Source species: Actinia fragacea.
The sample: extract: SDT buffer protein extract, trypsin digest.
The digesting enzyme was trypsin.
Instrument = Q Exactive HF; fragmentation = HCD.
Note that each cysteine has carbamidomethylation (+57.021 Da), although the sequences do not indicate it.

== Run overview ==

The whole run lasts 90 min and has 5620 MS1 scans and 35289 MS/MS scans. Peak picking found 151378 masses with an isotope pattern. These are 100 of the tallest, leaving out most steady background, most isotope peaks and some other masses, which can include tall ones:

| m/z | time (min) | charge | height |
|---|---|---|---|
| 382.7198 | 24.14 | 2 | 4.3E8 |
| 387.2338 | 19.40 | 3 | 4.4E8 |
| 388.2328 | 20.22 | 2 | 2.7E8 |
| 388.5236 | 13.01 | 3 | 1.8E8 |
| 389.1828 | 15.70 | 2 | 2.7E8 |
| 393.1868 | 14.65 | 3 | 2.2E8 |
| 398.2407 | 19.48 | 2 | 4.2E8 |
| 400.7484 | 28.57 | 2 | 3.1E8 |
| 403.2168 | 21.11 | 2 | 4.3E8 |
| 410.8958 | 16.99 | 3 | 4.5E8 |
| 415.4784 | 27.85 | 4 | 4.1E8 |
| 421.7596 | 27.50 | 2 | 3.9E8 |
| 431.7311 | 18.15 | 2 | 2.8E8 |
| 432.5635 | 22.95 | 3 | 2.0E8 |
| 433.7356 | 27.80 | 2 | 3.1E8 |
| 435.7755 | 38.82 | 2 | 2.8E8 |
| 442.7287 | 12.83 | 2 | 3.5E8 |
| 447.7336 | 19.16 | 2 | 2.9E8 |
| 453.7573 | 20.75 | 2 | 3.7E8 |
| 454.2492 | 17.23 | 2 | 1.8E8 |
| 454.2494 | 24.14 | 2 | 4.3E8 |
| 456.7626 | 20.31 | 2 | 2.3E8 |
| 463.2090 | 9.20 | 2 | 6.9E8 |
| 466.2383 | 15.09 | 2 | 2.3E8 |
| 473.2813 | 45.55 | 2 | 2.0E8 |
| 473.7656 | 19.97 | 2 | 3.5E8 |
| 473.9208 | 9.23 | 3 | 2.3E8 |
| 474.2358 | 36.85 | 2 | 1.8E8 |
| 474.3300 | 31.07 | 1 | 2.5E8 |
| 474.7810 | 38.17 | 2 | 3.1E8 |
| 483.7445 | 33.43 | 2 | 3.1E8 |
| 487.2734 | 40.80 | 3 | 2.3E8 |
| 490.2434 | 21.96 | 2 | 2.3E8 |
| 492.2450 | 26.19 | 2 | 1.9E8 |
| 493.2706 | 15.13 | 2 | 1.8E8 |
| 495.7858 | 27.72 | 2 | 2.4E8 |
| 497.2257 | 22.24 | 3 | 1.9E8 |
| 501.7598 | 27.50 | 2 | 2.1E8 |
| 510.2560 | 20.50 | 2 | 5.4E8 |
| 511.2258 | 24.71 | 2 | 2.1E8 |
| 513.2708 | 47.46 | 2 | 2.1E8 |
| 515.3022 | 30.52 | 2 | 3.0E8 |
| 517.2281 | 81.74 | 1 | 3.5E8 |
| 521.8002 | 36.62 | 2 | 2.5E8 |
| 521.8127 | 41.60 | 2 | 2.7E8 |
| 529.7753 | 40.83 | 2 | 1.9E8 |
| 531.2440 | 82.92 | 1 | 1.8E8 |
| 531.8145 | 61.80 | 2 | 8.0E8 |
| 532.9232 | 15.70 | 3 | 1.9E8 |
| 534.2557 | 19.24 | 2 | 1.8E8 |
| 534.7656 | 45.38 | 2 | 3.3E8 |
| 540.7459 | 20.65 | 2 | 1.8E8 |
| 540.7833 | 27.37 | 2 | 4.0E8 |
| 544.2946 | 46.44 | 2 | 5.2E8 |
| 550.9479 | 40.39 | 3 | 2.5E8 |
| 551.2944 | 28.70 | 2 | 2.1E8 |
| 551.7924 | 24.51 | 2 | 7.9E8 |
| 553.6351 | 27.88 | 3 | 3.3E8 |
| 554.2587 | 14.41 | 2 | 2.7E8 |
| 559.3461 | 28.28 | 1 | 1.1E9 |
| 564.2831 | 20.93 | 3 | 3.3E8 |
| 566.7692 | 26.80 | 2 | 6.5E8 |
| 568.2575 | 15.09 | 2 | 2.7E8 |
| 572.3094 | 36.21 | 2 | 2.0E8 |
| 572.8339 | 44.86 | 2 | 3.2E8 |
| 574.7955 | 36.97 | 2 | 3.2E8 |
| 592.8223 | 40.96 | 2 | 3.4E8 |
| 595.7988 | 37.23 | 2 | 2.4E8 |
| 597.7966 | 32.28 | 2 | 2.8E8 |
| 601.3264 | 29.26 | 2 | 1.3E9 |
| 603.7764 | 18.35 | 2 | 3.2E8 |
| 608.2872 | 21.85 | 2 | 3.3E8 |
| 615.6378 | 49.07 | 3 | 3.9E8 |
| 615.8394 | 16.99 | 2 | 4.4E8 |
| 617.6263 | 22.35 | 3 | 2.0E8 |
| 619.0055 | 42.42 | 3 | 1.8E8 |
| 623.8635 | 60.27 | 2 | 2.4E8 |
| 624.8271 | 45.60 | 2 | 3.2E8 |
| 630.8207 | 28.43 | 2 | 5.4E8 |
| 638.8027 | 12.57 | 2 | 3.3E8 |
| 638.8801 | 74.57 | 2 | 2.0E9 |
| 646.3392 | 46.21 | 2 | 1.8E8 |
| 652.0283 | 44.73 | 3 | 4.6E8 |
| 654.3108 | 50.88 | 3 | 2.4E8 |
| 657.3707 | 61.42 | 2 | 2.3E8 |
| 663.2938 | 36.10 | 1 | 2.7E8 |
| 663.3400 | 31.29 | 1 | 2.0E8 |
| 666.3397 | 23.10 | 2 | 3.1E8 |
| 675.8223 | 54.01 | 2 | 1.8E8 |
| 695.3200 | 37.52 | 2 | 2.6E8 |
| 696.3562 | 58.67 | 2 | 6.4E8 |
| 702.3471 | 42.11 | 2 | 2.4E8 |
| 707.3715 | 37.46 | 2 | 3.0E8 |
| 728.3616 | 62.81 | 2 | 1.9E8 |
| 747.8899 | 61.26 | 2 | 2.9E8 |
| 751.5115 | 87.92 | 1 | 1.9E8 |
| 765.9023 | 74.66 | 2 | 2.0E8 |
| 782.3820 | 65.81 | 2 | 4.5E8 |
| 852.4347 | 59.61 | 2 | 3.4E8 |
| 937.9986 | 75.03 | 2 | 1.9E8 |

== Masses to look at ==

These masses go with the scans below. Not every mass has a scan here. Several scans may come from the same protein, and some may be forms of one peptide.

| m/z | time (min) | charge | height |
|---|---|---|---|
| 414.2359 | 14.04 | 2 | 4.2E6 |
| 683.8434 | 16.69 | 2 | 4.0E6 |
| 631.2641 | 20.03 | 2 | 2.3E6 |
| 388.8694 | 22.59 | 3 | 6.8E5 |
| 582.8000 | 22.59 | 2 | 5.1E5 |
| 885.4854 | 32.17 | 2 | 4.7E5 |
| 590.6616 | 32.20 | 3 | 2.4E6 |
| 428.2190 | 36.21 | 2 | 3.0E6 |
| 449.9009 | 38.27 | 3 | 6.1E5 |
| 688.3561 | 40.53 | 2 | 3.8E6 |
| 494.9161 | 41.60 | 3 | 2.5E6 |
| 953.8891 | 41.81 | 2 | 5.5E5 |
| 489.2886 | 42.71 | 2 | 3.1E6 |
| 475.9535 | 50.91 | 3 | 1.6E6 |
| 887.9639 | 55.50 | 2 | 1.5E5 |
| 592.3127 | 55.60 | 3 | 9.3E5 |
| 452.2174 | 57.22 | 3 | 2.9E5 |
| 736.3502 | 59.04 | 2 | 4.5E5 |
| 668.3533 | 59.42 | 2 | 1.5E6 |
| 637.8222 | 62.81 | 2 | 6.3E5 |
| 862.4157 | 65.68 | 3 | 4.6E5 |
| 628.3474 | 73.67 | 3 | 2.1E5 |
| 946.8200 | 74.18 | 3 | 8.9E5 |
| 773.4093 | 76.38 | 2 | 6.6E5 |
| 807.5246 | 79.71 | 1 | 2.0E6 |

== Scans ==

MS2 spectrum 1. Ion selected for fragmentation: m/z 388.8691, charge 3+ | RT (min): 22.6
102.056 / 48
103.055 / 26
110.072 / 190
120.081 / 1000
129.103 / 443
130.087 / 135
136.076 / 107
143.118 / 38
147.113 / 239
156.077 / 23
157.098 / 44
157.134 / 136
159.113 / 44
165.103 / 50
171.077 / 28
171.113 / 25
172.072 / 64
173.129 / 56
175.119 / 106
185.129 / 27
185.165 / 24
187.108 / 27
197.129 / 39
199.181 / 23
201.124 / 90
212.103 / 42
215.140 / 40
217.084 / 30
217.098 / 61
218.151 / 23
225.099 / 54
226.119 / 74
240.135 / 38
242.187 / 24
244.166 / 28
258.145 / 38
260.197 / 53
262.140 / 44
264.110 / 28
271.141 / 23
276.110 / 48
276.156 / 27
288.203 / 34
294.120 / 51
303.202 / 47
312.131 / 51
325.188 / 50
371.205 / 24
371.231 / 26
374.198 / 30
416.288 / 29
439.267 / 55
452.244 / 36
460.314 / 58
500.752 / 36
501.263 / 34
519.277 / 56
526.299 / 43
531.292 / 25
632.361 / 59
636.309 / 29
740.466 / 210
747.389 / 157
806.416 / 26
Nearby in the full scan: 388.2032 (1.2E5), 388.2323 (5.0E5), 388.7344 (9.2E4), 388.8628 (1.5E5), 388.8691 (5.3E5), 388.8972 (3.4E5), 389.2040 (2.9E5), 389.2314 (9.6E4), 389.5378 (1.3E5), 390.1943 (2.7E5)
Likeliest peptide: FNGVDLEKDK (confident)
Protein: Protocadherin-like protein (LOC116305706, A0A6P8J133, Actinia tenebrosa)
Fragment ions: Imm-F = 120.081 | y1-H2O = 129.103 | y1 = 147.113 | y6 = 747.389 | y1-NH3 = 130.087 | y5 = 632.361 | y4 = 519.277 | Imm-E = 102.056 | y2 = 262.140 | y9-NH3^2 = 500.752 | y8^2 = 452.244 | y4-H2O = 501.263 | y6^2 = 374.198 | y3-NH3^2 = 187.108 | internal-LEK = 371.231 | internal-NGV = 271.141
Probable co-eluting peptide: LSSHPNIIGVK (3+, m/z 388.90): b2 = 201.124 | y3 = 303.202 | y4 = 416.288 | b6 = 636.309 | y7 = 740.466

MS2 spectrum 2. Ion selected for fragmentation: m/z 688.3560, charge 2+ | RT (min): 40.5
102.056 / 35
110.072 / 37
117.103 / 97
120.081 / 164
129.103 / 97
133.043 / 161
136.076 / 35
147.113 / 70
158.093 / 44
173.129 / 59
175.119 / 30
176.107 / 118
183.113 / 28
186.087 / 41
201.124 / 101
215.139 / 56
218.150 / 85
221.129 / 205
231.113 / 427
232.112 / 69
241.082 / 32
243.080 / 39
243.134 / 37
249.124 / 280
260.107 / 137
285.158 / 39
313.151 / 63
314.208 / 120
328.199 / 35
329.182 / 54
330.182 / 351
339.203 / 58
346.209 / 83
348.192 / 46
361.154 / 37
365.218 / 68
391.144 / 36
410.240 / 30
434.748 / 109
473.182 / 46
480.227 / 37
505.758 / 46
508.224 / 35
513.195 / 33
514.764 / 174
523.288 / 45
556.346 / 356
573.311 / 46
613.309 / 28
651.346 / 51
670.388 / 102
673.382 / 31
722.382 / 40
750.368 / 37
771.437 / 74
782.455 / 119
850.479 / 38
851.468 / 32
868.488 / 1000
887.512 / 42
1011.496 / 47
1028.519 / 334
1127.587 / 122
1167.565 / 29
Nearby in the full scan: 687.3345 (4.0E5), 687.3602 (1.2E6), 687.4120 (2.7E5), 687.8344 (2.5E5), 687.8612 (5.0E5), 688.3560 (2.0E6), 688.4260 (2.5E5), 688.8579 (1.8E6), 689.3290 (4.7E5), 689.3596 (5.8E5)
Likeliest peptide: FTVCPTNPIQAK (confident)
Protein: Protocadherin-like protein (LOC116305706, A0A6P8J133, Actinia tenebrosa)
Fragment ions: y8 = 868.488 | b2-H2O = 231.113 | y5 = 556.346 | b3-H2O = 330.182 | y9 = 1028.519 | b2 = 249.124 | a2 = 221.129 | y9^2 = 514.764 | Imm-F = 120.081 | Imm-C(cam) = 133.043 | internal-VC = 260.107 | y10 = 1127.587 | y8^2 = 434.748 | y6 = 670.388 | y2-NH3 = 201.124 | y1-H2O = 129.103 | y2 = 218.150 | y3 = 346.209 | y7 = 771.437 | y1 = 147.113 | internal-VC-CO = 232.112 | internal-PTN = 313.151 | internal-PIQ = 339.203 | y3-NH3 = 329.182 | internal-PTNPIQ = 651.346 | y9-NH3 = 1011.496 | y9-H2O^2 = 505.758 | b3 = 348.192 | internal-CPTN = 473.182 | internal-PTNPI = 523.288 | y8-H2O = 850.479 | internal-TVC = 361.154 | a4 = 480.227 | b4 = 508.224 | y3-H2O = 328.199 | y8-NH3 = 851.468 | internal-PIQA = 410.240

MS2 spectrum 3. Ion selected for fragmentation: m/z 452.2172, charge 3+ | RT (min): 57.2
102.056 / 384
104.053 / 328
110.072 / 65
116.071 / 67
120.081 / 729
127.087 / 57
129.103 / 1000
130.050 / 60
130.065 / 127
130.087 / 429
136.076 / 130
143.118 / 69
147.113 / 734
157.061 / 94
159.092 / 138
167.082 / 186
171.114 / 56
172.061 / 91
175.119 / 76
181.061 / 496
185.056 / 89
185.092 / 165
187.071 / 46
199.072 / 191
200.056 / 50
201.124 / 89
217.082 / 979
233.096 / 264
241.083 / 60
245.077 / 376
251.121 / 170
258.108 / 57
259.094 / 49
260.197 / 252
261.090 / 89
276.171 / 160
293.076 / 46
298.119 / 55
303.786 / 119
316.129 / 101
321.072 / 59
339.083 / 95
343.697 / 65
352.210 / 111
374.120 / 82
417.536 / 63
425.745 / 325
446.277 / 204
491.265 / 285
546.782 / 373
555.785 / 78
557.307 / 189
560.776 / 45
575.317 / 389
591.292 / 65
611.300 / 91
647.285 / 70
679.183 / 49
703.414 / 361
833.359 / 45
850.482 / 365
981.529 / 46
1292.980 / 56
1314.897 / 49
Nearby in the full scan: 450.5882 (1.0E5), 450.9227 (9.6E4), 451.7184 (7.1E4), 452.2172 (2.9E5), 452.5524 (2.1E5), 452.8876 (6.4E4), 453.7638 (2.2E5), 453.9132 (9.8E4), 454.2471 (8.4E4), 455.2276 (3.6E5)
Likeliest peptide: DEEMFKEWLK (confident)
Protein: Barrier-to-autointegration factor-like protein (LOC116294882, A0A6P8HSL3, Actinia tenebrosa)
Fragment ions: y1-H2O = 129.103 | a2 = 217.082 | y1 = 147.113 | Imm-F = 120.081 | y1-NH3 = 130.087 | y4 = 575.317 | Imm-E = 102.056 | b2 = 245.077 | y8-H2O^2 = 546.782 | y6 = 850.482 | y5 = 703.414 | Imm-M = 104.053 | y6^2 = 425.745 | y7^2 = 491.265 | internal-EM-CO = 233.096 | y2 = 260.197 | y3 = 446.277 | y4-H2O = 557.307 | internal-FK = 276.171 | Imm-W = 159.092 | y5^2 = 352.210 | internal-EW = 316.129 | y9-H2O^2 = 611.300 | internal-EM = 261.090 | b3 = 374.120 | y8^2 = 555.785 | internal-FKEW = 591.292 | y5-NH3^2 = 343.697 | internal-EE-H2O = 241.083 | internal-EW-H2O = 298.119 | internal-EE = 259.094 | y7 = 981.529

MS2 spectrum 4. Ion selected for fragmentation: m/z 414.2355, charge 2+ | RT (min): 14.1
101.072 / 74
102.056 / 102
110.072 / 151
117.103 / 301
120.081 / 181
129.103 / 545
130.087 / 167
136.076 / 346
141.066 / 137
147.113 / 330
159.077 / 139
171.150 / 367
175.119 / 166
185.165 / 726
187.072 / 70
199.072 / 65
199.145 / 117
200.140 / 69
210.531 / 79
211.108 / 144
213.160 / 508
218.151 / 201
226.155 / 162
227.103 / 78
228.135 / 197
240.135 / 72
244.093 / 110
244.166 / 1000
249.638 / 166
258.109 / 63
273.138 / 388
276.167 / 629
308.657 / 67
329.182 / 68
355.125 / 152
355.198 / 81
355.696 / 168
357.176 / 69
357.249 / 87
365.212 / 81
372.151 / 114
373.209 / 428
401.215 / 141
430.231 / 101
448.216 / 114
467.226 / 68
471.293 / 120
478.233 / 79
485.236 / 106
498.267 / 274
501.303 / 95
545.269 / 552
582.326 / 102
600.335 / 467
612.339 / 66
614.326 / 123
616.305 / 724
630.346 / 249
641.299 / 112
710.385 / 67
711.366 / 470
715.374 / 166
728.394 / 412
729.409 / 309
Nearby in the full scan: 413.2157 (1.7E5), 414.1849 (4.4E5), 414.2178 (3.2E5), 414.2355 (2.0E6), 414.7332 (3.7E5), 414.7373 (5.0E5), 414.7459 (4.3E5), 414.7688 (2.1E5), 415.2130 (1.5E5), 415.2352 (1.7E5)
Likeliest peptide: VQENLPK (confident)
Protein: Protocadherin-like protein (LOC116305706, A0A6P8J133, Actinia tenebrosa)
Fragment ions: y2 = 244.166 | y1-H2O = 129.103 | y6-NH3 = 711.366 | y5 = 600.335 | y6 = 728.394 | y1 = 147.113 | b2 = 228.135 | y6-H2O^2 = 355.696 | y1-NH3 = 130.087 | y2-H2O = 226.155 | b2-NH3 = 211.108 | y4 = 471.293 | internal-QEN = 372.151 | internal-QENL = 485.236 | y5-H2O = 582.326 | Imm-E = 102.056 | y3 = 357.249 | Imm-Q = 101.072 | b3 = 357.176 | a2 = 200.140 | a3 = 329.182 | y6-H2O = 710.385

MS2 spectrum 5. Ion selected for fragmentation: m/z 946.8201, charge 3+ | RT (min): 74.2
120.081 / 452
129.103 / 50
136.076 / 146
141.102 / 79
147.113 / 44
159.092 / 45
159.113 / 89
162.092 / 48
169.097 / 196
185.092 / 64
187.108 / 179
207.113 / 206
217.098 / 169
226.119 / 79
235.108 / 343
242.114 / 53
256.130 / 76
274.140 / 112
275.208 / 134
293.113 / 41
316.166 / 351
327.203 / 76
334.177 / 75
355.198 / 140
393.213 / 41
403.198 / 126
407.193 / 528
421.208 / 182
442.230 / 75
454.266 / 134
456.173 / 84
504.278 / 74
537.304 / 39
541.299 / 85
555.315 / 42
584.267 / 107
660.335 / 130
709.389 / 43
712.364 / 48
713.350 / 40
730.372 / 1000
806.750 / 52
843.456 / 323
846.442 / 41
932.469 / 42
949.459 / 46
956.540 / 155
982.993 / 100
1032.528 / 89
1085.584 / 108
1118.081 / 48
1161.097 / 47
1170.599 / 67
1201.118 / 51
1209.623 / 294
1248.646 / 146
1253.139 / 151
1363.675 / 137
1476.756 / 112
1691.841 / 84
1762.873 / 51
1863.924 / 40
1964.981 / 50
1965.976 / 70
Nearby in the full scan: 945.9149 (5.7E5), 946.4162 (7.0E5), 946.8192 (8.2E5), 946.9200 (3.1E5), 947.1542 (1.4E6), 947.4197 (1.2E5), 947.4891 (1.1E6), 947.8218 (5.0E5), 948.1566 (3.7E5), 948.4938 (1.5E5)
Likeliest peptide: FSVSPSGLVTTASQLDYEILPENDKK (confident)
Protein: Protocadherin-like protein (LOC116305706, A0A6P8J133, Actinia tenebrosa)
Fragment ions: y6 = 730.372 | Imm-F = 120.081 | b3-H2O = 316.166 | b2 = 235.108 | y7 = 843.456 | y22^2 = 1209.623 | a2 = 207.113 | b4 = 421.208 | y3-NH3^2 = 187.108 | b2-H2O = 217.098 | y8 = 956.540 | y23^2 = 1253.139 | y10 = 1248.646 | Imm-Y = 136.076 | internal-PSGL = 355.198 | y11 = 1363.675 | internal-PSGLV = 454.266 | y2 = 275.208 | b4-H2O = 403.198 | y12 = 1476.756 | internal-SVS = 274.140 | y9 = 1085.584 | internal-PENDK = 584.267 | y17^2 = 982.993 | y18^2 = 1032.528 | y14 = 1691.841 | internal-PEND = 456.173 | internal-SVS-H2O = 256.130 | b3 = 334.177 | y4 = 504.278 | y17 13C = 1965.976 | internal-SP = 185.092 | internal-PSG = 242.114 | y15 = 1762.873 | y22-NH3^2 = 1201.118 | y1-H2O = 129.103 | y17 = 1964.981 | y6-H2O = 712.364 | y21^2 = 1161.097 | y1 = 147.113 | internal-PSGLVT = 555.315 | y16^2 = 932.469 | internal-YE = 293.113 | a4 = 393.213 | y16 = 1863.924 | y6-NH3 = 713.350

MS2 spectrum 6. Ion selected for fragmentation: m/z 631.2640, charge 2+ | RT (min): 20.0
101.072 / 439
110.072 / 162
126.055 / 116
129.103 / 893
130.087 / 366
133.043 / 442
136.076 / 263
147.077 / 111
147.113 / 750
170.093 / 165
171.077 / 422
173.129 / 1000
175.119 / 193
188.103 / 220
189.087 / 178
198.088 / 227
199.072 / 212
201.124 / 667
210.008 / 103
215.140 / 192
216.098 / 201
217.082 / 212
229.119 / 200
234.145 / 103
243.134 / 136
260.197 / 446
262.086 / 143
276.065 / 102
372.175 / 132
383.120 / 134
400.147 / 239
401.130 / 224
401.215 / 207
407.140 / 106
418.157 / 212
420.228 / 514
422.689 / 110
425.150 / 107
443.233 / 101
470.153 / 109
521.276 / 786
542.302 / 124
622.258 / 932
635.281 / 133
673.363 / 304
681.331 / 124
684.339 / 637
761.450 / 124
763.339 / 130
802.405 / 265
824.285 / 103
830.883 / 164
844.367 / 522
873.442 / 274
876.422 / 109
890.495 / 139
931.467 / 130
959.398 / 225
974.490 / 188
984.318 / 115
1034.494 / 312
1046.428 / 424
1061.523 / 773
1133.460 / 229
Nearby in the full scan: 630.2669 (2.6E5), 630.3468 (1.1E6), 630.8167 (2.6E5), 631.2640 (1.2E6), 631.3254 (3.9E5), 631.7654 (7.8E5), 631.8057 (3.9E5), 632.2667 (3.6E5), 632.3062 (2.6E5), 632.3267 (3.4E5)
Likeliest peptide: QSSDCYTCLK (confident)
Protein: Barrier-to-autointegration factor-like protein (LOC116294882, A0A6P8HSL3, Actinia tenebrosa)
Fragment ions: p-H2O^2 = 622.258 | y1-H2O = 129.103 | y4 = 521.276 | y1 = 147.113 | y5 = 684.339 | y6 = 844.367 | y3 = 420.228 | y2 = 260.197 | Imm-C(cam) = 133.043 | a1 = 101.072 | y8 = 1046.428 | y1-NH3 = 130.087 | Imm-Y = 136.076 | b4-H2O = 400.147 | y9 = 1133.460 | b2-H2O = 198.088 | y7 = 959.398 | b4-NH3 = 401.130 | a2 = 188.103 | b2-NH3 = 199.072 | b4 = 418.157 | b2 = 216.098 | internal-TC = 262.086 | b8-H2O = 984.318 | y6^2 = 422.689 | internal-CYT = 425.150 | internal-CYT-H2O = 407.140 | b7-H2O = 824.285 | internal-DC = 276.065
Probable co-eluting peptide: TVSTAEGQELAR (2+, m/z 631.32): y1 = 175.119 | b2 = 201.124 | y6 = 673.363 | y7 = 802.405 | y8 = 873.442 | y9 = 974.490 | y10 = 1061.523

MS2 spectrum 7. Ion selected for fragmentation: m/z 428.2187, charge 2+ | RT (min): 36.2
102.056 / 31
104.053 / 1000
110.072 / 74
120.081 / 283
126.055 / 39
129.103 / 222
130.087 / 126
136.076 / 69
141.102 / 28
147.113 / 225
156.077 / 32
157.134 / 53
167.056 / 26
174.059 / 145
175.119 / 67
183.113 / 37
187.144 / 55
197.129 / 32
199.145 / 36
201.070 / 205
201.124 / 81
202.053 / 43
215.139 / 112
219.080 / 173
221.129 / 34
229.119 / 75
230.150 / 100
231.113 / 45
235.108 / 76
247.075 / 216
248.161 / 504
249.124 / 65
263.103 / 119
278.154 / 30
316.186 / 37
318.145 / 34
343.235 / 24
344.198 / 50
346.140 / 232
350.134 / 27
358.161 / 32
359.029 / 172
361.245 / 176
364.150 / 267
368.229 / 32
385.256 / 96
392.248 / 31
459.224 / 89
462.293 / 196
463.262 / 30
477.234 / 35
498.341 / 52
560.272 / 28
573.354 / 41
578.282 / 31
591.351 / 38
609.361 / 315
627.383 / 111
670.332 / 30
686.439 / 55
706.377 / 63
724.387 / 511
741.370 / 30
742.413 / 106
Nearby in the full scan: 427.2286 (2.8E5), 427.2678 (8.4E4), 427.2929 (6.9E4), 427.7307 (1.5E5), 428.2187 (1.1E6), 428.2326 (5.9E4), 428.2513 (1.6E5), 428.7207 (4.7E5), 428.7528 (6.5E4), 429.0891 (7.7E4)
Likeliest peptide: MDFTITK (confident)
Protein: Protocadherin-like protein (LOC116305706, A0A6P8J133, Actinia tenebrosa)
Fragment ions: Imm-M = 104.053 | y6 = 724.387 | y2 = 248.161 | y5 = 609.361 | Imm-F = 120.081 | internal-DFT = 364.150 | internal-DFT-H2O = 346.140 | y1 = 147.113 | y1-H2O = 129.103 | b2 = 247.075 | y4 = 462.293 | y3 = 361.245 | a2 = 219.080 | y1-NH3 = 130.087 | internal-DF = 263.103 | internal-TI = 215.139 | y2-H2O = 230.150 | internal-DF-CO = 235.108 | internal-FT = 249.124 | y6-H2O = 706.377 | internal-TI-CO = 187.144 | internal-FT-H2O = 231.113 | y5-H2O = 591.351 | internal-TIT = 316.186 | internal-DFTI = 477.234 | internal-FT-CO = 221.129 | internal-TI-H2O = 197.129 | y3-H2O = 343.235

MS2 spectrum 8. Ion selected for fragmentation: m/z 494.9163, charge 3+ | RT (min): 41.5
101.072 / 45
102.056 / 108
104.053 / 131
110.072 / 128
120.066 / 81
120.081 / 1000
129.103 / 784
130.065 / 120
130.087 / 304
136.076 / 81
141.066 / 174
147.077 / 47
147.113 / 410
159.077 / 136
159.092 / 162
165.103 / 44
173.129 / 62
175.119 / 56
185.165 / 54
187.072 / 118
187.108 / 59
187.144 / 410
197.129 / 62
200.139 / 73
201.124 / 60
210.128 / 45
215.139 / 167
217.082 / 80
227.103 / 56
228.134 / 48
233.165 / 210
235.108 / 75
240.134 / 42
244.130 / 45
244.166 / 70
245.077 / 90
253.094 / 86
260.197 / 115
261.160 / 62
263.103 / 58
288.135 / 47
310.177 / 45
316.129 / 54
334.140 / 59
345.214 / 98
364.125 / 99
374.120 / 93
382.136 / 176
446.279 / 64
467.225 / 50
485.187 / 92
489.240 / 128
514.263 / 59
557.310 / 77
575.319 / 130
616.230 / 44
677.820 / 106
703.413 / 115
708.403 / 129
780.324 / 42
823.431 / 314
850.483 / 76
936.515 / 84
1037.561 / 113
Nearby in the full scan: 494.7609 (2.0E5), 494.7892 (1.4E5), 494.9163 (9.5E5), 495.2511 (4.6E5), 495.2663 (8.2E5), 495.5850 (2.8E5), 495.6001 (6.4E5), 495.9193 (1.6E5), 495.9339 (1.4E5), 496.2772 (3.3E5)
Relative to scan 3, the neutral mass is about 128.10 Da heavier. Shared peaks include scan 3's y1, y2, y3, y4, y5 and y6.
Likeliest peptide: KDEEMFKEWLK (confident)
Protein: Barrier-to-autointegration factor-like protein (LOC116294882, A0A6P8HSL3, Actinia tenebrosa)
Fragment ions: Imm-F = 120.081 | y1-H2O = 129.103 | y1 = 147.113 | y1-NH3 = 130.087 | Imm-W = 159.092 | Imm-M = 104.053 | y4 = 575.319 | p-NH3^3 = 489.240 | y2 = 260.197 | y5 = 703.413 | Imm-E = 102.056 | y10^2 = 677.820 | internal-DEE = 374.120 | b4-NH3 = 485.187 | y4-H2O = 557.310 | y6 = 850.483 | y3 = 446.279 | b2-NH3 = 227.103 | b2 = 244.130 | b5-NH3 = 616.230 | b6 = 780.324

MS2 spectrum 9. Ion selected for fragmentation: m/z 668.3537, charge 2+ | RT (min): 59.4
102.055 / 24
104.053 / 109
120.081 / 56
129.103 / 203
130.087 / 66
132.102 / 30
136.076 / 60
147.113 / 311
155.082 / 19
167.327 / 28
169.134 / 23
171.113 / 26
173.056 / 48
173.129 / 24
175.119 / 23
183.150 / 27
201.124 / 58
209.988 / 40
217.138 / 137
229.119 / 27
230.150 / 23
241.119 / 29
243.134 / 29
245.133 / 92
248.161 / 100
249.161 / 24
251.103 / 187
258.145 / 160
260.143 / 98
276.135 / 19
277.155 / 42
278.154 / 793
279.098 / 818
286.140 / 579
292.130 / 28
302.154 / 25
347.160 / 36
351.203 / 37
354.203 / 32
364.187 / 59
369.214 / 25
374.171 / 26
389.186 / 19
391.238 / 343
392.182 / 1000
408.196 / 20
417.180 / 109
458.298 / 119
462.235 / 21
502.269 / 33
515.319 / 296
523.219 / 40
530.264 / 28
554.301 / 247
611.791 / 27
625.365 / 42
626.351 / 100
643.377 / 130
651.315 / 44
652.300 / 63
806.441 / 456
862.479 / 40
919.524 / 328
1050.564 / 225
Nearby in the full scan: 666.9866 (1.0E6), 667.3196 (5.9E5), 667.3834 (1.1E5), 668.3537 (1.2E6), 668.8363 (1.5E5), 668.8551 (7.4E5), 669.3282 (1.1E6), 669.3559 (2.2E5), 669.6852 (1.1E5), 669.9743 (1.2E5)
Likeliest peptide: DGLMLYQGPLTK (confident)
Protein: Protocadherin-like protein (LOC116305706, A0A6P8J133, Actinia tenebrosa)
Fragment ions: b3 = 286.140 | y7 = 806.441 | y8 = 919.524 | y1 = 147.113 | y5 = 515.319 | y9 = 1050.564 | y1-H2O = 129.103 | a3 = 258.145 | y6 = 643.377 | y4 = 458.298 | b4 = 417.180 | Imm-M = 104.053 | y2 = 248.161 | y6-NH3 = 626.351 | y1-NH3 = 130.087 | Imm-Y = 136.076 | b2 = 173.056 | y6-H2O = 625.365 | a5 = 502.269 | b5 = 530.264 | internal-GPLT = 369.214 | internal-GLM = 302.154 | y2-H2O = 230.150 | internal-LYQG = 462.235 | internal-MLY = 408.196 | a4 = 389.186

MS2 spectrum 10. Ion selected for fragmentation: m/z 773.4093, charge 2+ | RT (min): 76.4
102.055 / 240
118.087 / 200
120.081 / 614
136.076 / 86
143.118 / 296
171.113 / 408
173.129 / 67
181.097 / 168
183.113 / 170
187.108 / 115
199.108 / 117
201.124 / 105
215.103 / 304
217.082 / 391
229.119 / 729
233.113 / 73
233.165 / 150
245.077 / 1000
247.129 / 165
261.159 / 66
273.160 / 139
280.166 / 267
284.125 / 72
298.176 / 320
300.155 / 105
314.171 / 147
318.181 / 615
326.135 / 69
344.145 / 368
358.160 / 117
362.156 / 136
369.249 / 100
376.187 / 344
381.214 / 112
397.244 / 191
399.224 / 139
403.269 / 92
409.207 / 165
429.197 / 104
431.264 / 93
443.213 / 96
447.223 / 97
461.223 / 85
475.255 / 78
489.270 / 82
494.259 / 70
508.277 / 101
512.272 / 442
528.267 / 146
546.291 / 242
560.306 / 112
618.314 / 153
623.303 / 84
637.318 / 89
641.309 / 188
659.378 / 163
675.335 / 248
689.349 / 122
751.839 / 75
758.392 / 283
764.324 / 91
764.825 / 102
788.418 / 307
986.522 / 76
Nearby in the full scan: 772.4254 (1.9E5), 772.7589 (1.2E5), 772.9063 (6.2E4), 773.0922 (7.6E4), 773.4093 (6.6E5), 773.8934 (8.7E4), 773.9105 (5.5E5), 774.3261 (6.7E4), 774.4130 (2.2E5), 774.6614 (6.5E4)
Likeliest peptide: AVFIDLEPTVVDEV (confident)
Protein: a variant or close relative of Tubulin alpha chain (LOC116296994, A0A6P8HZX0, Actinia tenebrosa)
Fragment ions: y2-H2O = 229.119 | b3 = 318.181 | Imm-F = 120.081 | internal-PTVVD = 512.272 | b2 = 171.113 | y3-H2O = 344.145 | internal-FID = 376.187 | internal-PTV = 298.176 | b7 = 788.418 | a2 = 143.118 | y7 = 758.392 | internal-PTV-H2O = 280.166 | b5 = 546.291 | Imm-E = 102.055 | y1 = 118.087 | internal-PTVV = 397.244 | internal-PTVVDE = 641.309 | y2 = 247.129 | b6 = 659.378 | internal-VVD = 314.171 | y3 = 362.156 | internal-DLE = 358.160 | y4-H2O = 443.213 | b4 = 431.264 | a4 = 403.269 | y4 = 461.223 | internal-FIDL = 489.270 | internal-VFID = 475.255 | b9 = 986.522

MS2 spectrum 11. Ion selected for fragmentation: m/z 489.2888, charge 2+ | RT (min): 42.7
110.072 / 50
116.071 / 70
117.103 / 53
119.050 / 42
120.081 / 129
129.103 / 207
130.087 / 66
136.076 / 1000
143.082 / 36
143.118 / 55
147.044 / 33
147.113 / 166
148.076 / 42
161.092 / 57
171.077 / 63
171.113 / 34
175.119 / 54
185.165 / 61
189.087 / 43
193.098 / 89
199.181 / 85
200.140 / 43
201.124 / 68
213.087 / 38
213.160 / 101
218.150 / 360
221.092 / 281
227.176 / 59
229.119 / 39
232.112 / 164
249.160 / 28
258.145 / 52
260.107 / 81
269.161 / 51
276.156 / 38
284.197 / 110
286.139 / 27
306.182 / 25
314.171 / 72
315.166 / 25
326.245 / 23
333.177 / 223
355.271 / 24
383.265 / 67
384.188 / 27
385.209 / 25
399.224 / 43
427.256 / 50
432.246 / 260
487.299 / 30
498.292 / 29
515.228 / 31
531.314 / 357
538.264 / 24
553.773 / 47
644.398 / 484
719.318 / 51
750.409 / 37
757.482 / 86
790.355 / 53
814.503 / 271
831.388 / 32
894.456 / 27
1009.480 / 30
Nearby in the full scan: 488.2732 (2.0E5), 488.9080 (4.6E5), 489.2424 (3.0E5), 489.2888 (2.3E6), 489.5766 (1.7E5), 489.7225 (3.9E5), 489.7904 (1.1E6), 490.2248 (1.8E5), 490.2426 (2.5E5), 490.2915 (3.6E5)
Likeliest peptide: YGILVVDAK (confident)
Protein: Protocadherin-like protein (LOC116305706, A0A6P8J133, Actinia tenebrosa)
Fragment ions: Imm-Y = 136.076 | y6 = 644.398 | y2 = 218.150 | y5 = 531.314 | b2 = 221.092 | y8 = 814.503 | y4 = 432.246 | y3 = 333.177 | y1-H2O = 129.103 | y1 = 147.113 | internal-GIL = 284.197 | internal-LV = 213.160 | a2 = 193.098 | y7 = 757.482 | internal-IL-CO = 199.181 | internal-VVD = 314.171 | y2-NH3 = 201.124 | internal-GILV = 383.265 | y1-NH3 = 130.087 | internal-LV-CO = 185.165 | internal-IL = 227.176 | internal-GI-CO = 143.118 | internal-LVVD = 427.256 | y2-H2O = 200.140 | internal-GI = 171.113 | internal-VDA = 286.139 | internal-VVDA = 385.209 | a3 = 306.182 | y3-H2O = 315.166 | internal-ILV = 326.245

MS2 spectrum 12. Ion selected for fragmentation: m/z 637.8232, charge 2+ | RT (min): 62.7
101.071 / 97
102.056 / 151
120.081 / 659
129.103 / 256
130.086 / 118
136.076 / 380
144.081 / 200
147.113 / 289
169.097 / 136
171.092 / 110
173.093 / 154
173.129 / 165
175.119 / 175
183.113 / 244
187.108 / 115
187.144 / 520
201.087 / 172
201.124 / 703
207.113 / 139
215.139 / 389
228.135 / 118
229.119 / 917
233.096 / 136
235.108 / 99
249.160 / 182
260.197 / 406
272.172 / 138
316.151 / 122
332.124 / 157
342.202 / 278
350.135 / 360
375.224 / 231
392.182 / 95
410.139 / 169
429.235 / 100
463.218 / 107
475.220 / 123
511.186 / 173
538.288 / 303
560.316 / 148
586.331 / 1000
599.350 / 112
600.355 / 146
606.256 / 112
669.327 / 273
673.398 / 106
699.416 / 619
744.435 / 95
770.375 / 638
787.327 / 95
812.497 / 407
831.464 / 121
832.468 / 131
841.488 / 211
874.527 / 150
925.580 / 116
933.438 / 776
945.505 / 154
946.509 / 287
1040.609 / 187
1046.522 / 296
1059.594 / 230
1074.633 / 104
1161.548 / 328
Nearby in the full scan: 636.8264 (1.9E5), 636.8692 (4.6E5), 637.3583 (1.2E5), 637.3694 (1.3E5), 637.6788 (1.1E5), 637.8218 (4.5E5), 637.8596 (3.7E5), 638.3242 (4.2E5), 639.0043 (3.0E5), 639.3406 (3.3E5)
Likeliest peptide: IDIYTMYDLK (confident)
Protein: Protocadherin-like protein (LOC116305706, A0A6P8J133, Actinia tenebrosa)
Fragment ions: b2 = 229.119 | y7 = 933.438 | a2 = 201.124 | y6 = 770.375 | y2 = 260.197 | Imm-Y = 136.076 | y9 = 1161.548 | y4 = 538.288 | y8 = 1046.522 | y1 = 147.113 | b3 = 342.202 | y5 = 669.327 | y1-H2O = 129.103 | y3 = 375.224 | internal-TMYD = 511.186 | internal-MYD = 410.139 | y1-NH3 = 130.086 | internal-DIY = 392.182

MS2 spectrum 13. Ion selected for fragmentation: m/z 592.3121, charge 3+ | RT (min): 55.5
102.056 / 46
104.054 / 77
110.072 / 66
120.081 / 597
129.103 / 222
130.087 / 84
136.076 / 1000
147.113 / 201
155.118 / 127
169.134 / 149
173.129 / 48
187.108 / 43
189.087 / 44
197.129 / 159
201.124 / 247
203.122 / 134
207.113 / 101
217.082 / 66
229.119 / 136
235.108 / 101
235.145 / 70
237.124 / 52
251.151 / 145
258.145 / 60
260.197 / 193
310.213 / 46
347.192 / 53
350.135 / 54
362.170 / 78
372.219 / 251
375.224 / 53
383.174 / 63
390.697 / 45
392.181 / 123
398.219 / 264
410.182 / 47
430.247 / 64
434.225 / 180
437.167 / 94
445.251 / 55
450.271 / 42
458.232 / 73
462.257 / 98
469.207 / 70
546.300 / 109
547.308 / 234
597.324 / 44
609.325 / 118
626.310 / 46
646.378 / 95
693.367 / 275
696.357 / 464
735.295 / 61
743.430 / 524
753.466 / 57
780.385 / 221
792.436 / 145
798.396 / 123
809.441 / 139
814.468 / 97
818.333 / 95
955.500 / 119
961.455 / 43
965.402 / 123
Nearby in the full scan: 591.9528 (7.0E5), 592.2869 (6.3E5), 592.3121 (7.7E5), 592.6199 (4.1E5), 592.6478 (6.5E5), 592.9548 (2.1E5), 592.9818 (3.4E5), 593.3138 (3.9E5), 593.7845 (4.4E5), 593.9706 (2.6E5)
Likeliest peptide: IHFPMATYAPVISAEK (confident)
Protein: a variant or close relative of Tubulin alpha chain (LOC116296994, A0A6P8HZX0, Actinia tenebrosa)
Fragment ions: Imm-Y = 136.076 | Imm-F = 120.081 | y7 = 743.430 | b3 = 398.219 | y7^2 = 372.219 | internal-IS = 201.124 | y5 = 547.308 | y1-H2O = 129.103 | b7-H2O = 780.385 | y1 = 147.113 | y4 = 434.225 | internal-PV = 197.129 | internal-PV-CO = 169.134 | b2 = 251.151 | b7 = 798.396 | internal-YA = 235.108 | internal-YA-CO = 207.113 | y8 = 814.468 | y6 = 646.378 | y1-NH3 = 130.087 | Imm-M = 104.054 | Imm-H = 110.072 | y2-H2O = 258.145 | y3 = 347.192 | internal-IS-CO = 173.129 | b5 = 626.310 | internal-PVI = 310.213 | Imm-E = 102.056 | b7-H2O^2 = 390.697 | internal-PVISAE = 597.324 | b8 = 961.455
Probable co-eluting peptide: VMDKDGDGFISFSDLK (3+, m/z 591.95): y2 = 260.197 | y3 = 375.224 | y4 = 462.257 | y5 = 609.325 | y6 = 696.357 | y7 = 809.441 | b8 = 818.333 | b9 = 965.402

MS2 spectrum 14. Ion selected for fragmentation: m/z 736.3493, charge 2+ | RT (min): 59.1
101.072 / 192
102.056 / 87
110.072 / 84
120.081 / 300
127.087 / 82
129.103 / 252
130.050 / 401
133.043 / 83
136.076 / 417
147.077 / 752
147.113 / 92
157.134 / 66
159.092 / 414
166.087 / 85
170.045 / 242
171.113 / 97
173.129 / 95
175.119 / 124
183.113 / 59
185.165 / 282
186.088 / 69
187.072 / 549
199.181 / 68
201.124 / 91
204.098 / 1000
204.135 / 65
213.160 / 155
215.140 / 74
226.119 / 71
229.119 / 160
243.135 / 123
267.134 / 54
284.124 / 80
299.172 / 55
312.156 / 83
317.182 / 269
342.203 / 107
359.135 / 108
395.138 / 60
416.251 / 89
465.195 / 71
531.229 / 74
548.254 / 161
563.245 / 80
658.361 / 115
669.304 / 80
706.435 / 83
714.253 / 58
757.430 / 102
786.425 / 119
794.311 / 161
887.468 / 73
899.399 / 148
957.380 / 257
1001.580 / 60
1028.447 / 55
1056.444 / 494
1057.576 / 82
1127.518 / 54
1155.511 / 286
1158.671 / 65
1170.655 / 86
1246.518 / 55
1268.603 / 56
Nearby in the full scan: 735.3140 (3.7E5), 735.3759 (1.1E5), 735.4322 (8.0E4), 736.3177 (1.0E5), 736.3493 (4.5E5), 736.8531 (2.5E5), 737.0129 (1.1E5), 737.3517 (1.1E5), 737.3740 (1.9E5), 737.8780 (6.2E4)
Likeliest peptide: DKGFDCAYVVLGQ (confident)
Protein: Barrier-to-autointegration factor-like protein (LOC116294882, A0A6P8HSL3, Actinia tenebrosa)
Fragment ions: y2 = 204.098 | y1 = 147.077 | y2-NH3 = 187.072 | b9 = 1056.444 | Imm-Y = 136.076 | y1-NH3 = 130.050 | Imm-F = 120.081 | b10 = 1155.511 | internal-VL-CO = 185.165 | y3 = 317.182 | b8 = 957.380 | Imm-Q = 101.072 | b7 = 794.311 | internal-VL = 213.160 | internal-LG = 171.113 | y4 = 416.251 | Imm-C(cam) = 133.043 | b3-NH3 = 284.124 | b5 = 563.245 | b2-H2O = 226.119 | y2-H2O = 186.088 | internal-CAY = 395.138 | b11 = 1268.603 | y3-H2O = 299.172 | a9 = 1028.447 | a10 = 1127.518

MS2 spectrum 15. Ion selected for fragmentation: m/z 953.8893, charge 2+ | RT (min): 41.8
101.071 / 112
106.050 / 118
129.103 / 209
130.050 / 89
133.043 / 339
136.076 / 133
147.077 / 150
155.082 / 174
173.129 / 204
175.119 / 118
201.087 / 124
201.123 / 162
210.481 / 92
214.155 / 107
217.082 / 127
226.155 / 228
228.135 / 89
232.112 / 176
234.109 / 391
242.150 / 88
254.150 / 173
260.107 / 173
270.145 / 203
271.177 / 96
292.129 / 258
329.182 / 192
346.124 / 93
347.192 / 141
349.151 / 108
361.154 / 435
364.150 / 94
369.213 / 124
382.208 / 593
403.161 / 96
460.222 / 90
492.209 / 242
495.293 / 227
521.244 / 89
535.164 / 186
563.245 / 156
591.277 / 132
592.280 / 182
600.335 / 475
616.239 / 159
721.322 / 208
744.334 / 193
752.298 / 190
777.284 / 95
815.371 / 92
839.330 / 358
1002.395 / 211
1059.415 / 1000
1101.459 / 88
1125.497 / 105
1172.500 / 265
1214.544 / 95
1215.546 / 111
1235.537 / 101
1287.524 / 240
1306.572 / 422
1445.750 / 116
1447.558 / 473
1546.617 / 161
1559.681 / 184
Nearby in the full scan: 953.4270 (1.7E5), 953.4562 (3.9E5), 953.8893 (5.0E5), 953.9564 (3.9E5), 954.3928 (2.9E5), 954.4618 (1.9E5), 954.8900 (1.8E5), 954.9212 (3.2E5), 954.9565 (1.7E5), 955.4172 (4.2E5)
Likeliest peptide: SICVCDIGYSGSTCGDR (confident)
Protein: Protocadherin-like protein (LOC116305706, A0A6P8J133, Actinia tenebrosa)
Fragment ions: y10 = 1059.415 | y13 = 1447.558 | b3 = 361.154 | y8 = 839.330 | Imm-C(cam) = 133.043 | y11 = 1172.500 | y12 = 1287.524 | y9 = 1002.395 | a2 = 173.129 | y7 = 752.298 | internal-CVCD = 535.164 | b2 = 201.123 | y14 = 1546.617 | Imm-Y = 136.076 | y1 = 175.119 | b4 = 460.222

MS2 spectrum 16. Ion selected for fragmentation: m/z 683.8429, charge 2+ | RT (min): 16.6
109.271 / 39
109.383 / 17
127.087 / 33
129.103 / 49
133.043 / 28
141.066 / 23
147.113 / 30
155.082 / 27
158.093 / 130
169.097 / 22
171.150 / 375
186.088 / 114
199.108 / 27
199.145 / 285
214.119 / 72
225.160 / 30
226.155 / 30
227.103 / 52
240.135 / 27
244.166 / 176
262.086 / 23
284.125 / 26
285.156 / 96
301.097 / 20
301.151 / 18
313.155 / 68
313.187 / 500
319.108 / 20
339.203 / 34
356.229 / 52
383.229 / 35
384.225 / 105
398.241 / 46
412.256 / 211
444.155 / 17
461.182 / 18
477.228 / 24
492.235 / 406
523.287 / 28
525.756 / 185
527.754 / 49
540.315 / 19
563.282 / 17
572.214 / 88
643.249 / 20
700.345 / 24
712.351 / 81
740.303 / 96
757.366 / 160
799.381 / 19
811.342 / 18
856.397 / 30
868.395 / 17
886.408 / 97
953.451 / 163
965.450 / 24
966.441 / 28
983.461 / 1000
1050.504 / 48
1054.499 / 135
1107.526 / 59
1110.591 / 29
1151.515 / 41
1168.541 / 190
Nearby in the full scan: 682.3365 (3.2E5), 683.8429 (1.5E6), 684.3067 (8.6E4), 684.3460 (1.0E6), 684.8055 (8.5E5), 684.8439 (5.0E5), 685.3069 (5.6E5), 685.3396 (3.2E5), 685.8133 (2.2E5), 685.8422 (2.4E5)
Likeliest peptide: VVNAPEGCQPAPK (confident)
Protein: Protocadherin-like protein (LOC116305706, A0A6P8J133, Actinia tenebrosa)
Fragment ions: y9 = 983.461 | b3 = 313.187 | y9^2 = 492.235 | a2 = 171.150 | b2 = 199.145 | y4 = 412.256 | y11 = 1168.541 | y2 = 244.166 | y7 = 757.366 | y10 = 1054.499 | internal-NA-CO = 158.093 | internal-NA = 186.088 | b4 = 384.225 | y8 = 886.408 | internal-VNA = 285.156 | internal-PEGCQ = 572.214 | internal-VN = 214.119 | internal-PE = 227.103 | a4 = 356.229 | y10^2 = 527.754 | y1-H2O = 129.103 | y11-NH3 = 1151.515 | y1 = 147.113 | y2-H2O = 226.155 | y5-NH3 = 523.287 | y9-NH3 = 966.441 | Imm-C(cam) = 133.043 | internal-PE-CO = 199.108 | internal-PEG = 284.125 | y9-H2O = 965.450 | y6 = 700.345 | internal-AP = 169.097 | y5 = 540.315 | y8-H2O = 868.395 | internal-PEGC = 444.155

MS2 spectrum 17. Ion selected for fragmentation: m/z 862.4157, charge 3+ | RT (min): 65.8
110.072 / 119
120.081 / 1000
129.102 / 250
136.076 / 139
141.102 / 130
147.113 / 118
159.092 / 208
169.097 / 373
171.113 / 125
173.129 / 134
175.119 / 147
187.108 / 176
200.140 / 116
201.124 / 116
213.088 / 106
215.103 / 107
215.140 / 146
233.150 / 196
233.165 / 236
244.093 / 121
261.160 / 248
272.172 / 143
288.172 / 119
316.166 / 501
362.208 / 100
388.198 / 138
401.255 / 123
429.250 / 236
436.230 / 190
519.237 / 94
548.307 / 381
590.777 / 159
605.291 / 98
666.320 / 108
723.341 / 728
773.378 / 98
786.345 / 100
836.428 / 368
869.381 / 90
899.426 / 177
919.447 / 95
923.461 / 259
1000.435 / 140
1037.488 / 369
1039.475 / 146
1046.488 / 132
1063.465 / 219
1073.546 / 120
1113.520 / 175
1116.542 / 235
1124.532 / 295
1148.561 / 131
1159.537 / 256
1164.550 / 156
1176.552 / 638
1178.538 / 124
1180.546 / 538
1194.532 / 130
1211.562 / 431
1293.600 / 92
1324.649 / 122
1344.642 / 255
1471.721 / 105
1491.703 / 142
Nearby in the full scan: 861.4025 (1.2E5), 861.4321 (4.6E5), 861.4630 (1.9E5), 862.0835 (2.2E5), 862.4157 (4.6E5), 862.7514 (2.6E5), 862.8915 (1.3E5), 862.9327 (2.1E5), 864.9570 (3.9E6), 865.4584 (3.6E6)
Likeliest peptide: VDPDAKDCVLFLSSNSLGTEFNR as its M+1 isotope (confident)
Protein: Protocadherin-like protein (LOC116305706, A0A6P8J133, Actinia tenebrosa)
Fragment ions: Imm-F = 120.081 | y6 = 723.341 | y21-H2O^2 = 1176.552 | y11 = 1211.562 | y9 = 1037.488 | y7 = 836.428 | y10 = 1124.532 | y8 = 923.461 | internal-LF = 261.160 | internal-LF-CO = 233.165 | y3 = 436.230 | a2 = 187.108 | b10 = 1113.520 | y1 = 175.119 | b9 = 1000.435 | internal-LS-CO = 173.129 | b21^2 = 1148.561 | y11-NH3 = 1194.532 | internal-LG = 171.113 | y12 = 1324.649 | internal-AK = 200.140 | internal-LS = 201.124 | y5 = 666.320 | b2 = 215.103 | internal-DP = 213.088 | y13 = 1471.721

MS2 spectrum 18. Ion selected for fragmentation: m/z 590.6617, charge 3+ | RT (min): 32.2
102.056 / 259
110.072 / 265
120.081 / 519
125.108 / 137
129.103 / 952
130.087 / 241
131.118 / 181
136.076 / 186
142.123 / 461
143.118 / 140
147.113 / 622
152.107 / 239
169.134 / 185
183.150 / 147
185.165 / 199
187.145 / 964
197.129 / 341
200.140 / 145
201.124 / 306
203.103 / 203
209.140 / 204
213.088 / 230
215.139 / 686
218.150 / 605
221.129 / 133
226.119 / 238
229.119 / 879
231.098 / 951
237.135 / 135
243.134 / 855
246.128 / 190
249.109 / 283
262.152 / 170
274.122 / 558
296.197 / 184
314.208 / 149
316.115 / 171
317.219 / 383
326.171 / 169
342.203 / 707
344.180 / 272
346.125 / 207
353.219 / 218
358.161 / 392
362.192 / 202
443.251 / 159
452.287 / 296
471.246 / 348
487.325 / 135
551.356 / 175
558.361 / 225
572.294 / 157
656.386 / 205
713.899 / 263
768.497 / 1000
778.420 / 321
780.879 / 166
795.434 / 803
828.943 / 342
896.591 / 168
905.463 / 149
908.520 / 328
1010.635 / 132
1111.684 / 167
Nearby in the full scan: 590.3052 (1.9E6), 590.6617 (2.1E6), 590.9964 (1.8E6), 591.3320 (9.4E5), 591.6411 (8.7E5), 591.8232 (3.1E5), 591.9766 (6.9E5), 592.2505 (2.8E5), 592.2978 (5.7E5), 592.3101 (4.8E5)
Likeliest peptide: ITEDAETNKPLAAVVAK (confident)
Protein: Protocadherin-like protein (LOC116305706, A0A6P8J133, Actinia tenebrosa)
Fragment ions: y8 = 768.497 | a2 = 187.145 | y1-H2O = 129.103 | b2 = 215.139 | y1 = 147.113 | y2 = 218.150 | y3 = 317.219 | y16^2 = 828.943 | b2-H2O = 197.129 | y15^2 = 778.420 | y2-NH3 = 201.124 | internal-PLAAV = 452.287 | b3 = 344.180 | y14^2 = 713.899 | Imm-E = 102.056 | y1-NH3 = 130.087 | y6 = 558.361 | internal-PLAA = 353.219 | internal-TED = 346.125 | y13^2 = 656.386 | internal-PLAAVV = 551.356 | internal-EDA = 316.115 | b3-H2O = 326.171 | y9 = 896.591 | y11 = 1111.684 | y2-H2O = 200.140 | y5 = 487.325 | y10 = 1010.635

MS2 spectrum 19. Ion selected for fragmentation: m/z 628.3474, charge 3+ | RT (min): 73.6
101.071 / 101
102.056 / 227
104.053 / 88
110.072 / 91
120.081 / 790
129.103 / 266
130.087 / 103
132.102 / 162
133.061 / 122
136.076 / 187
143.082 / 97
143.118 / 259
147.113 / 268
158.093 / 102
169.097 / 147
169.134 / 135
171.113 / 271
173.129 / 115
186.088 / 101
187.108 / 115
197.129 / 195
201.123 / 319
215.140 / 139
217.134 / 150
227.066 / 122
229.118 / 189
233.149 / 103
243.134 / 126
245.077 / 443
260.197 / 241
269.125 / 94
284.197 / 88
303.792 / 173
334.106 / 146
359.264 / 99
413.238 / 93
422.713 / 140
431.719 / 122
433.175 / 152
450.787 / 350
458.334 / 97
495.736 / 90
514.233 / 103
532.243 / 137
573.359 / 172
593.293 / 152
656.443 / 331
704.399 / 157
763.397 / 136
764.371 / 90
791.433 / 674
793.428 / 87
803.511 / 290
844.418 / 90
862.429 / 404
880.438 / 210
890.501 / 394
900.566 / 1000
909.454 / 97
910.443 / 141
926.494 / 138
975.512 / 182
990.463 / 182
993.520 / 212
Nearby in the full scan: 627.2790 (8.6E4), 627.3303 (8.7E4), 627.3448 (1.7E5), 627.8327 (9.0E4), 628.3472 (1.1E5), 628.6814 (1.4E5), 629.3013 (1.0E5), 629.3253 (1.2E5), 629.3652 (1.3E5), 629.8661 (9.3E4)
Likeliest peptide: VPPPDSVTSIVSMDVVLK (confident)
Protein: Protocadherin-like protein (LOC116305706, A0A6P8J133, Actinia tenebrosa)
Fragment ions: y7 = 791.433 | b9-H2O = 862.429 | y8 = 890.501 | y1 = 147.113 | y1-H2O = 129.103 | y2 = 260.197 | b10 = 993.520 | b9 = 880.438 | b2 = 197.129 | b10-H2O = 975.512 | y5 = 573.359 | y6 = 704.399 | internal-VSMD = 433.175 | b6 = 593.293 | internal-SMD = 334.106 | a2 = 169.134 | y1-NH3 = 130.087 | y3 = 359.264 | y4 = 458.334 | Imm-M = 104.053

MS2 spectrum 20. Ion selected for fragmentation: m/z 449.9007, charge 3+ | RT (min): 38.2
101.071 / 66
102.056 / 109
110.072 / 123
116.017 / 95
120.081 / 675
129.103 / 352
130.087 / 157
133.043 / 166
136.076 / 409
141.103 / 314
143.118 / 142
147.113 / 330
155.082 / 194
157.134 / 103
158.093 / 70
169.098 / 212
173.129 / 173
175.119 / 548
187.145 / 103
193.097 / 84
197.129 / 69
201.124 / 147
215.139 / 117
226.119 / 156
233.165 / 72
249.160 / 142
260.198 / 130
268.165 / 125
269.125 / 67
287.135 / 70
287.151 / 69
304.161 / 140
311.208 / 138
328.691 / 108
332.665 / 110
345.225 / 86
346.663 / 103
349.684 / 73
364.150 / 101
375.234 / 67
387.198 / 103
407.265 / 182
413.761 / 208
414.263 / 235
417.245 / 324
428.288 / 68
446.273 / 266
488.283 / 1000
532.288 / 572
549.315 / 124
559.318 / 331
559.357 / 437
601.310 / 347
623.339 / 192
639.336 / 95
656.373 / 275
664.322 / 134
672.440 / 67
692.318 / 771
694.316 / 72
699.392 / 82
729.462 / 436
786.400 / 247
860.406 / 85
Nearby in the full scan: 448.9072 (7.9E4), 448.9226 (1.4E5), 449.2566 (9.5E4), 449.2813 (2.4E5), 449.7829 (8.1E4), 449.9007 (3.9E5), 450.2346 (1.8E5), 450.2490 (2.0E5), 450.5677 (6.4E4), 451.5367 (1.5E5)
Likeliest peptide: FRLDCPAALER (confident)
Protein: Vacuolar protein sorting-associated protein 28 homolog (LOC116287306, A0A6P8HBG2, Actinia tenebrosa)
Fragment ions: y4 = 488.283 | b5 = 692.318 | Imm-F = 120.081 | b4 = 532.288 | y1 = 175.119 | y5 = 559.318 | y3 = 417.245 | y6 = 656.373 | Imm-C(cam) = 133.043 | y2 = 304.161 | a5 = 664.322 | Imm-E = 102.056 | y6^2 = 328.691 | b5^2 = 346.663 | b7 = 860.406 | y1-NH3 = 158.093 | y2-NH3 = 287.135 | b2-NH3 = 287.151

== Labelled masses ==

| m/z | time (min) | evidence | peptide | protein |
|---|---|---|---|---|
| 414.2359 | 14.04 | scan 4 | VQENLPK | Protocadherin-like protein (A0A6P8J133) |
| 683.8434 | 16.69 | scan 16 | VVNAPEGCQPAPK | Protocadherin-like protein (A0A6P8J133) |
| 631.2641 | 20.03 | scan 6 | QSSDCYTCLK | Barrier-to-autointegration factor-like protein (A0A6P8HSL3) |
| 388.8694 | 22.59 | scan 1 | FNGVDLEKDK | Protocadherin-like protein (A0A6P8J133) |
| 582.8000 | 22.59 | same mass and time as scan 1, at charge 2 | FNGVDLEKDK | Protocadherin-like protein (A0A6P8J133) |
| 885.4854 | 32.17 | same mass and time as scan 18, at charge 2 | ITEDAETNKPLAAVVAK | Protocadherin-like protein (A0A6P8J133) |
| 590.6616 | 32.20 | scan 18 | ITEDAETNKPLAAVVAK | Protocadherin-like protein (A0A6P8J133) |
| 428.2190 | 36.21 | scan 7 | MDFTITK | Protocadherin-like protein (A0A6P8J133) |
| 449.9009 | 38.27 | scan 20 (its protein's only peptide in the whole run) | FRLDCPAALER | Vacuolar protein sorting-associated protein 28 homolog (A0A6P8HBG2) (rests on one peptide) |
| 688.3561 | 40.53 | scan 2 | FTVCPTNPIQAK | Protocadherin-like protein (A0A6P8J133) |
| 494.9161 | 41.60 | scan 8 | KDEEMFKEWLK | Barrier-to-autointegration factor-like protein (A0A6P8HSL3) |
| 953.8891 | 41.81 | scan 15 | SICVCDIGYSGSTCGDR | Protocadherin-like protein (A0A6P8J133) |
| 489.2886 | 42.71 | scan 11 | YGILVVDAK | Protocadherin-like protein (A0A6P8J133) |
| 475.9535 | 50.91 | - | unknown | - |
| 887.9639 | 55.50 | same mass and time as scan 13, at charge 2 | IHFPMATYAPVISAEK | a variant or close relative of Tubulin alpha chain (A0A6P8HZX0) |
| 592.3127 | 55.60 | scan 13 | IHFPMATYAPVISAEK | a variant or close relative of Tubulin alpha chain (A0A6P8HZX0) |
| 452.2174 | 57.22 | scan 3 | DEEMFKEWLK | Barrier-to-autointegration factor-like protein (A0A6P8HSL3) |
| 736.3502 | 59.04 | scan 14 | DKGFDCAYVVLGQ | Barrier-to-autointegration factor-like protein (A0A6P8HSL3) |
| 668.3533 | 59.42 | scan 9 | DGLMLYQGPLTK | Protocadherin-like protein (A0A6P8J133) |
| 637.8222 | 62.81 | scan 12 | IDIYTMYDLK | Protocadherin-like protein (A0A6P8J133) |
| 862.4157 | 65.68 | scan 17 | VDPDAKDCVLFLSSNSLGTEFNR as its M+1 isotope | Protocadherin-like protein (A0A6P8J133) |
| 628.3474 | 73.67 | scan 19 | VPPPDSVTSIVSMDVVLK | Protocadherin-like protein (A0A6P8J133) |
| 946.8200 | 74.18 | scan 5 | FSVSPSGLVTTASQLDYEILPENDKK | Protocadherin-like protein (A0A6P8J133) |
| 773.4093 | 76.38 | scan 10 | AVFIDLEPTVVDEV | a variant or close relative of Tubulin alpha chain (A0A6P8HZX0) |
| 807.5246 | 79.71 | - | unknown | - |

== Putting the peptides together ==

- Scans 1, 2, 4, 5, 7, 9, 11, 12, 15, 16, 17, 18 and 19: 13 peptides of Protocadherin-like protein (LOC116305706, A0A6P8J133, Actinia tenebrosa). These scans cover residues 2125-2141, 2215-2233, 2481-2506, 2705-2713, 3112-3118, 3535-3552, 3635-3646, 3778-3787, 3792-3804, 3822-3838, 3884-3906 and 4168-4177 of its 4473 residues.
- Scans 3, 6, 8 and 14: 4 peptides of Barrier-to-autointegration factor-like protein (LOC116294882, A0A6P8HSL3, Actinia tenebrosa). These scans cover residues 37-49, 55-65 and 74-83 of its 90 residues.
- Scans 10 and 13: 2 peptides of Tubulin alpha chain (LOC116296994, A0A6P8HZX0, Actinia tenebrosa) or of its close relatives.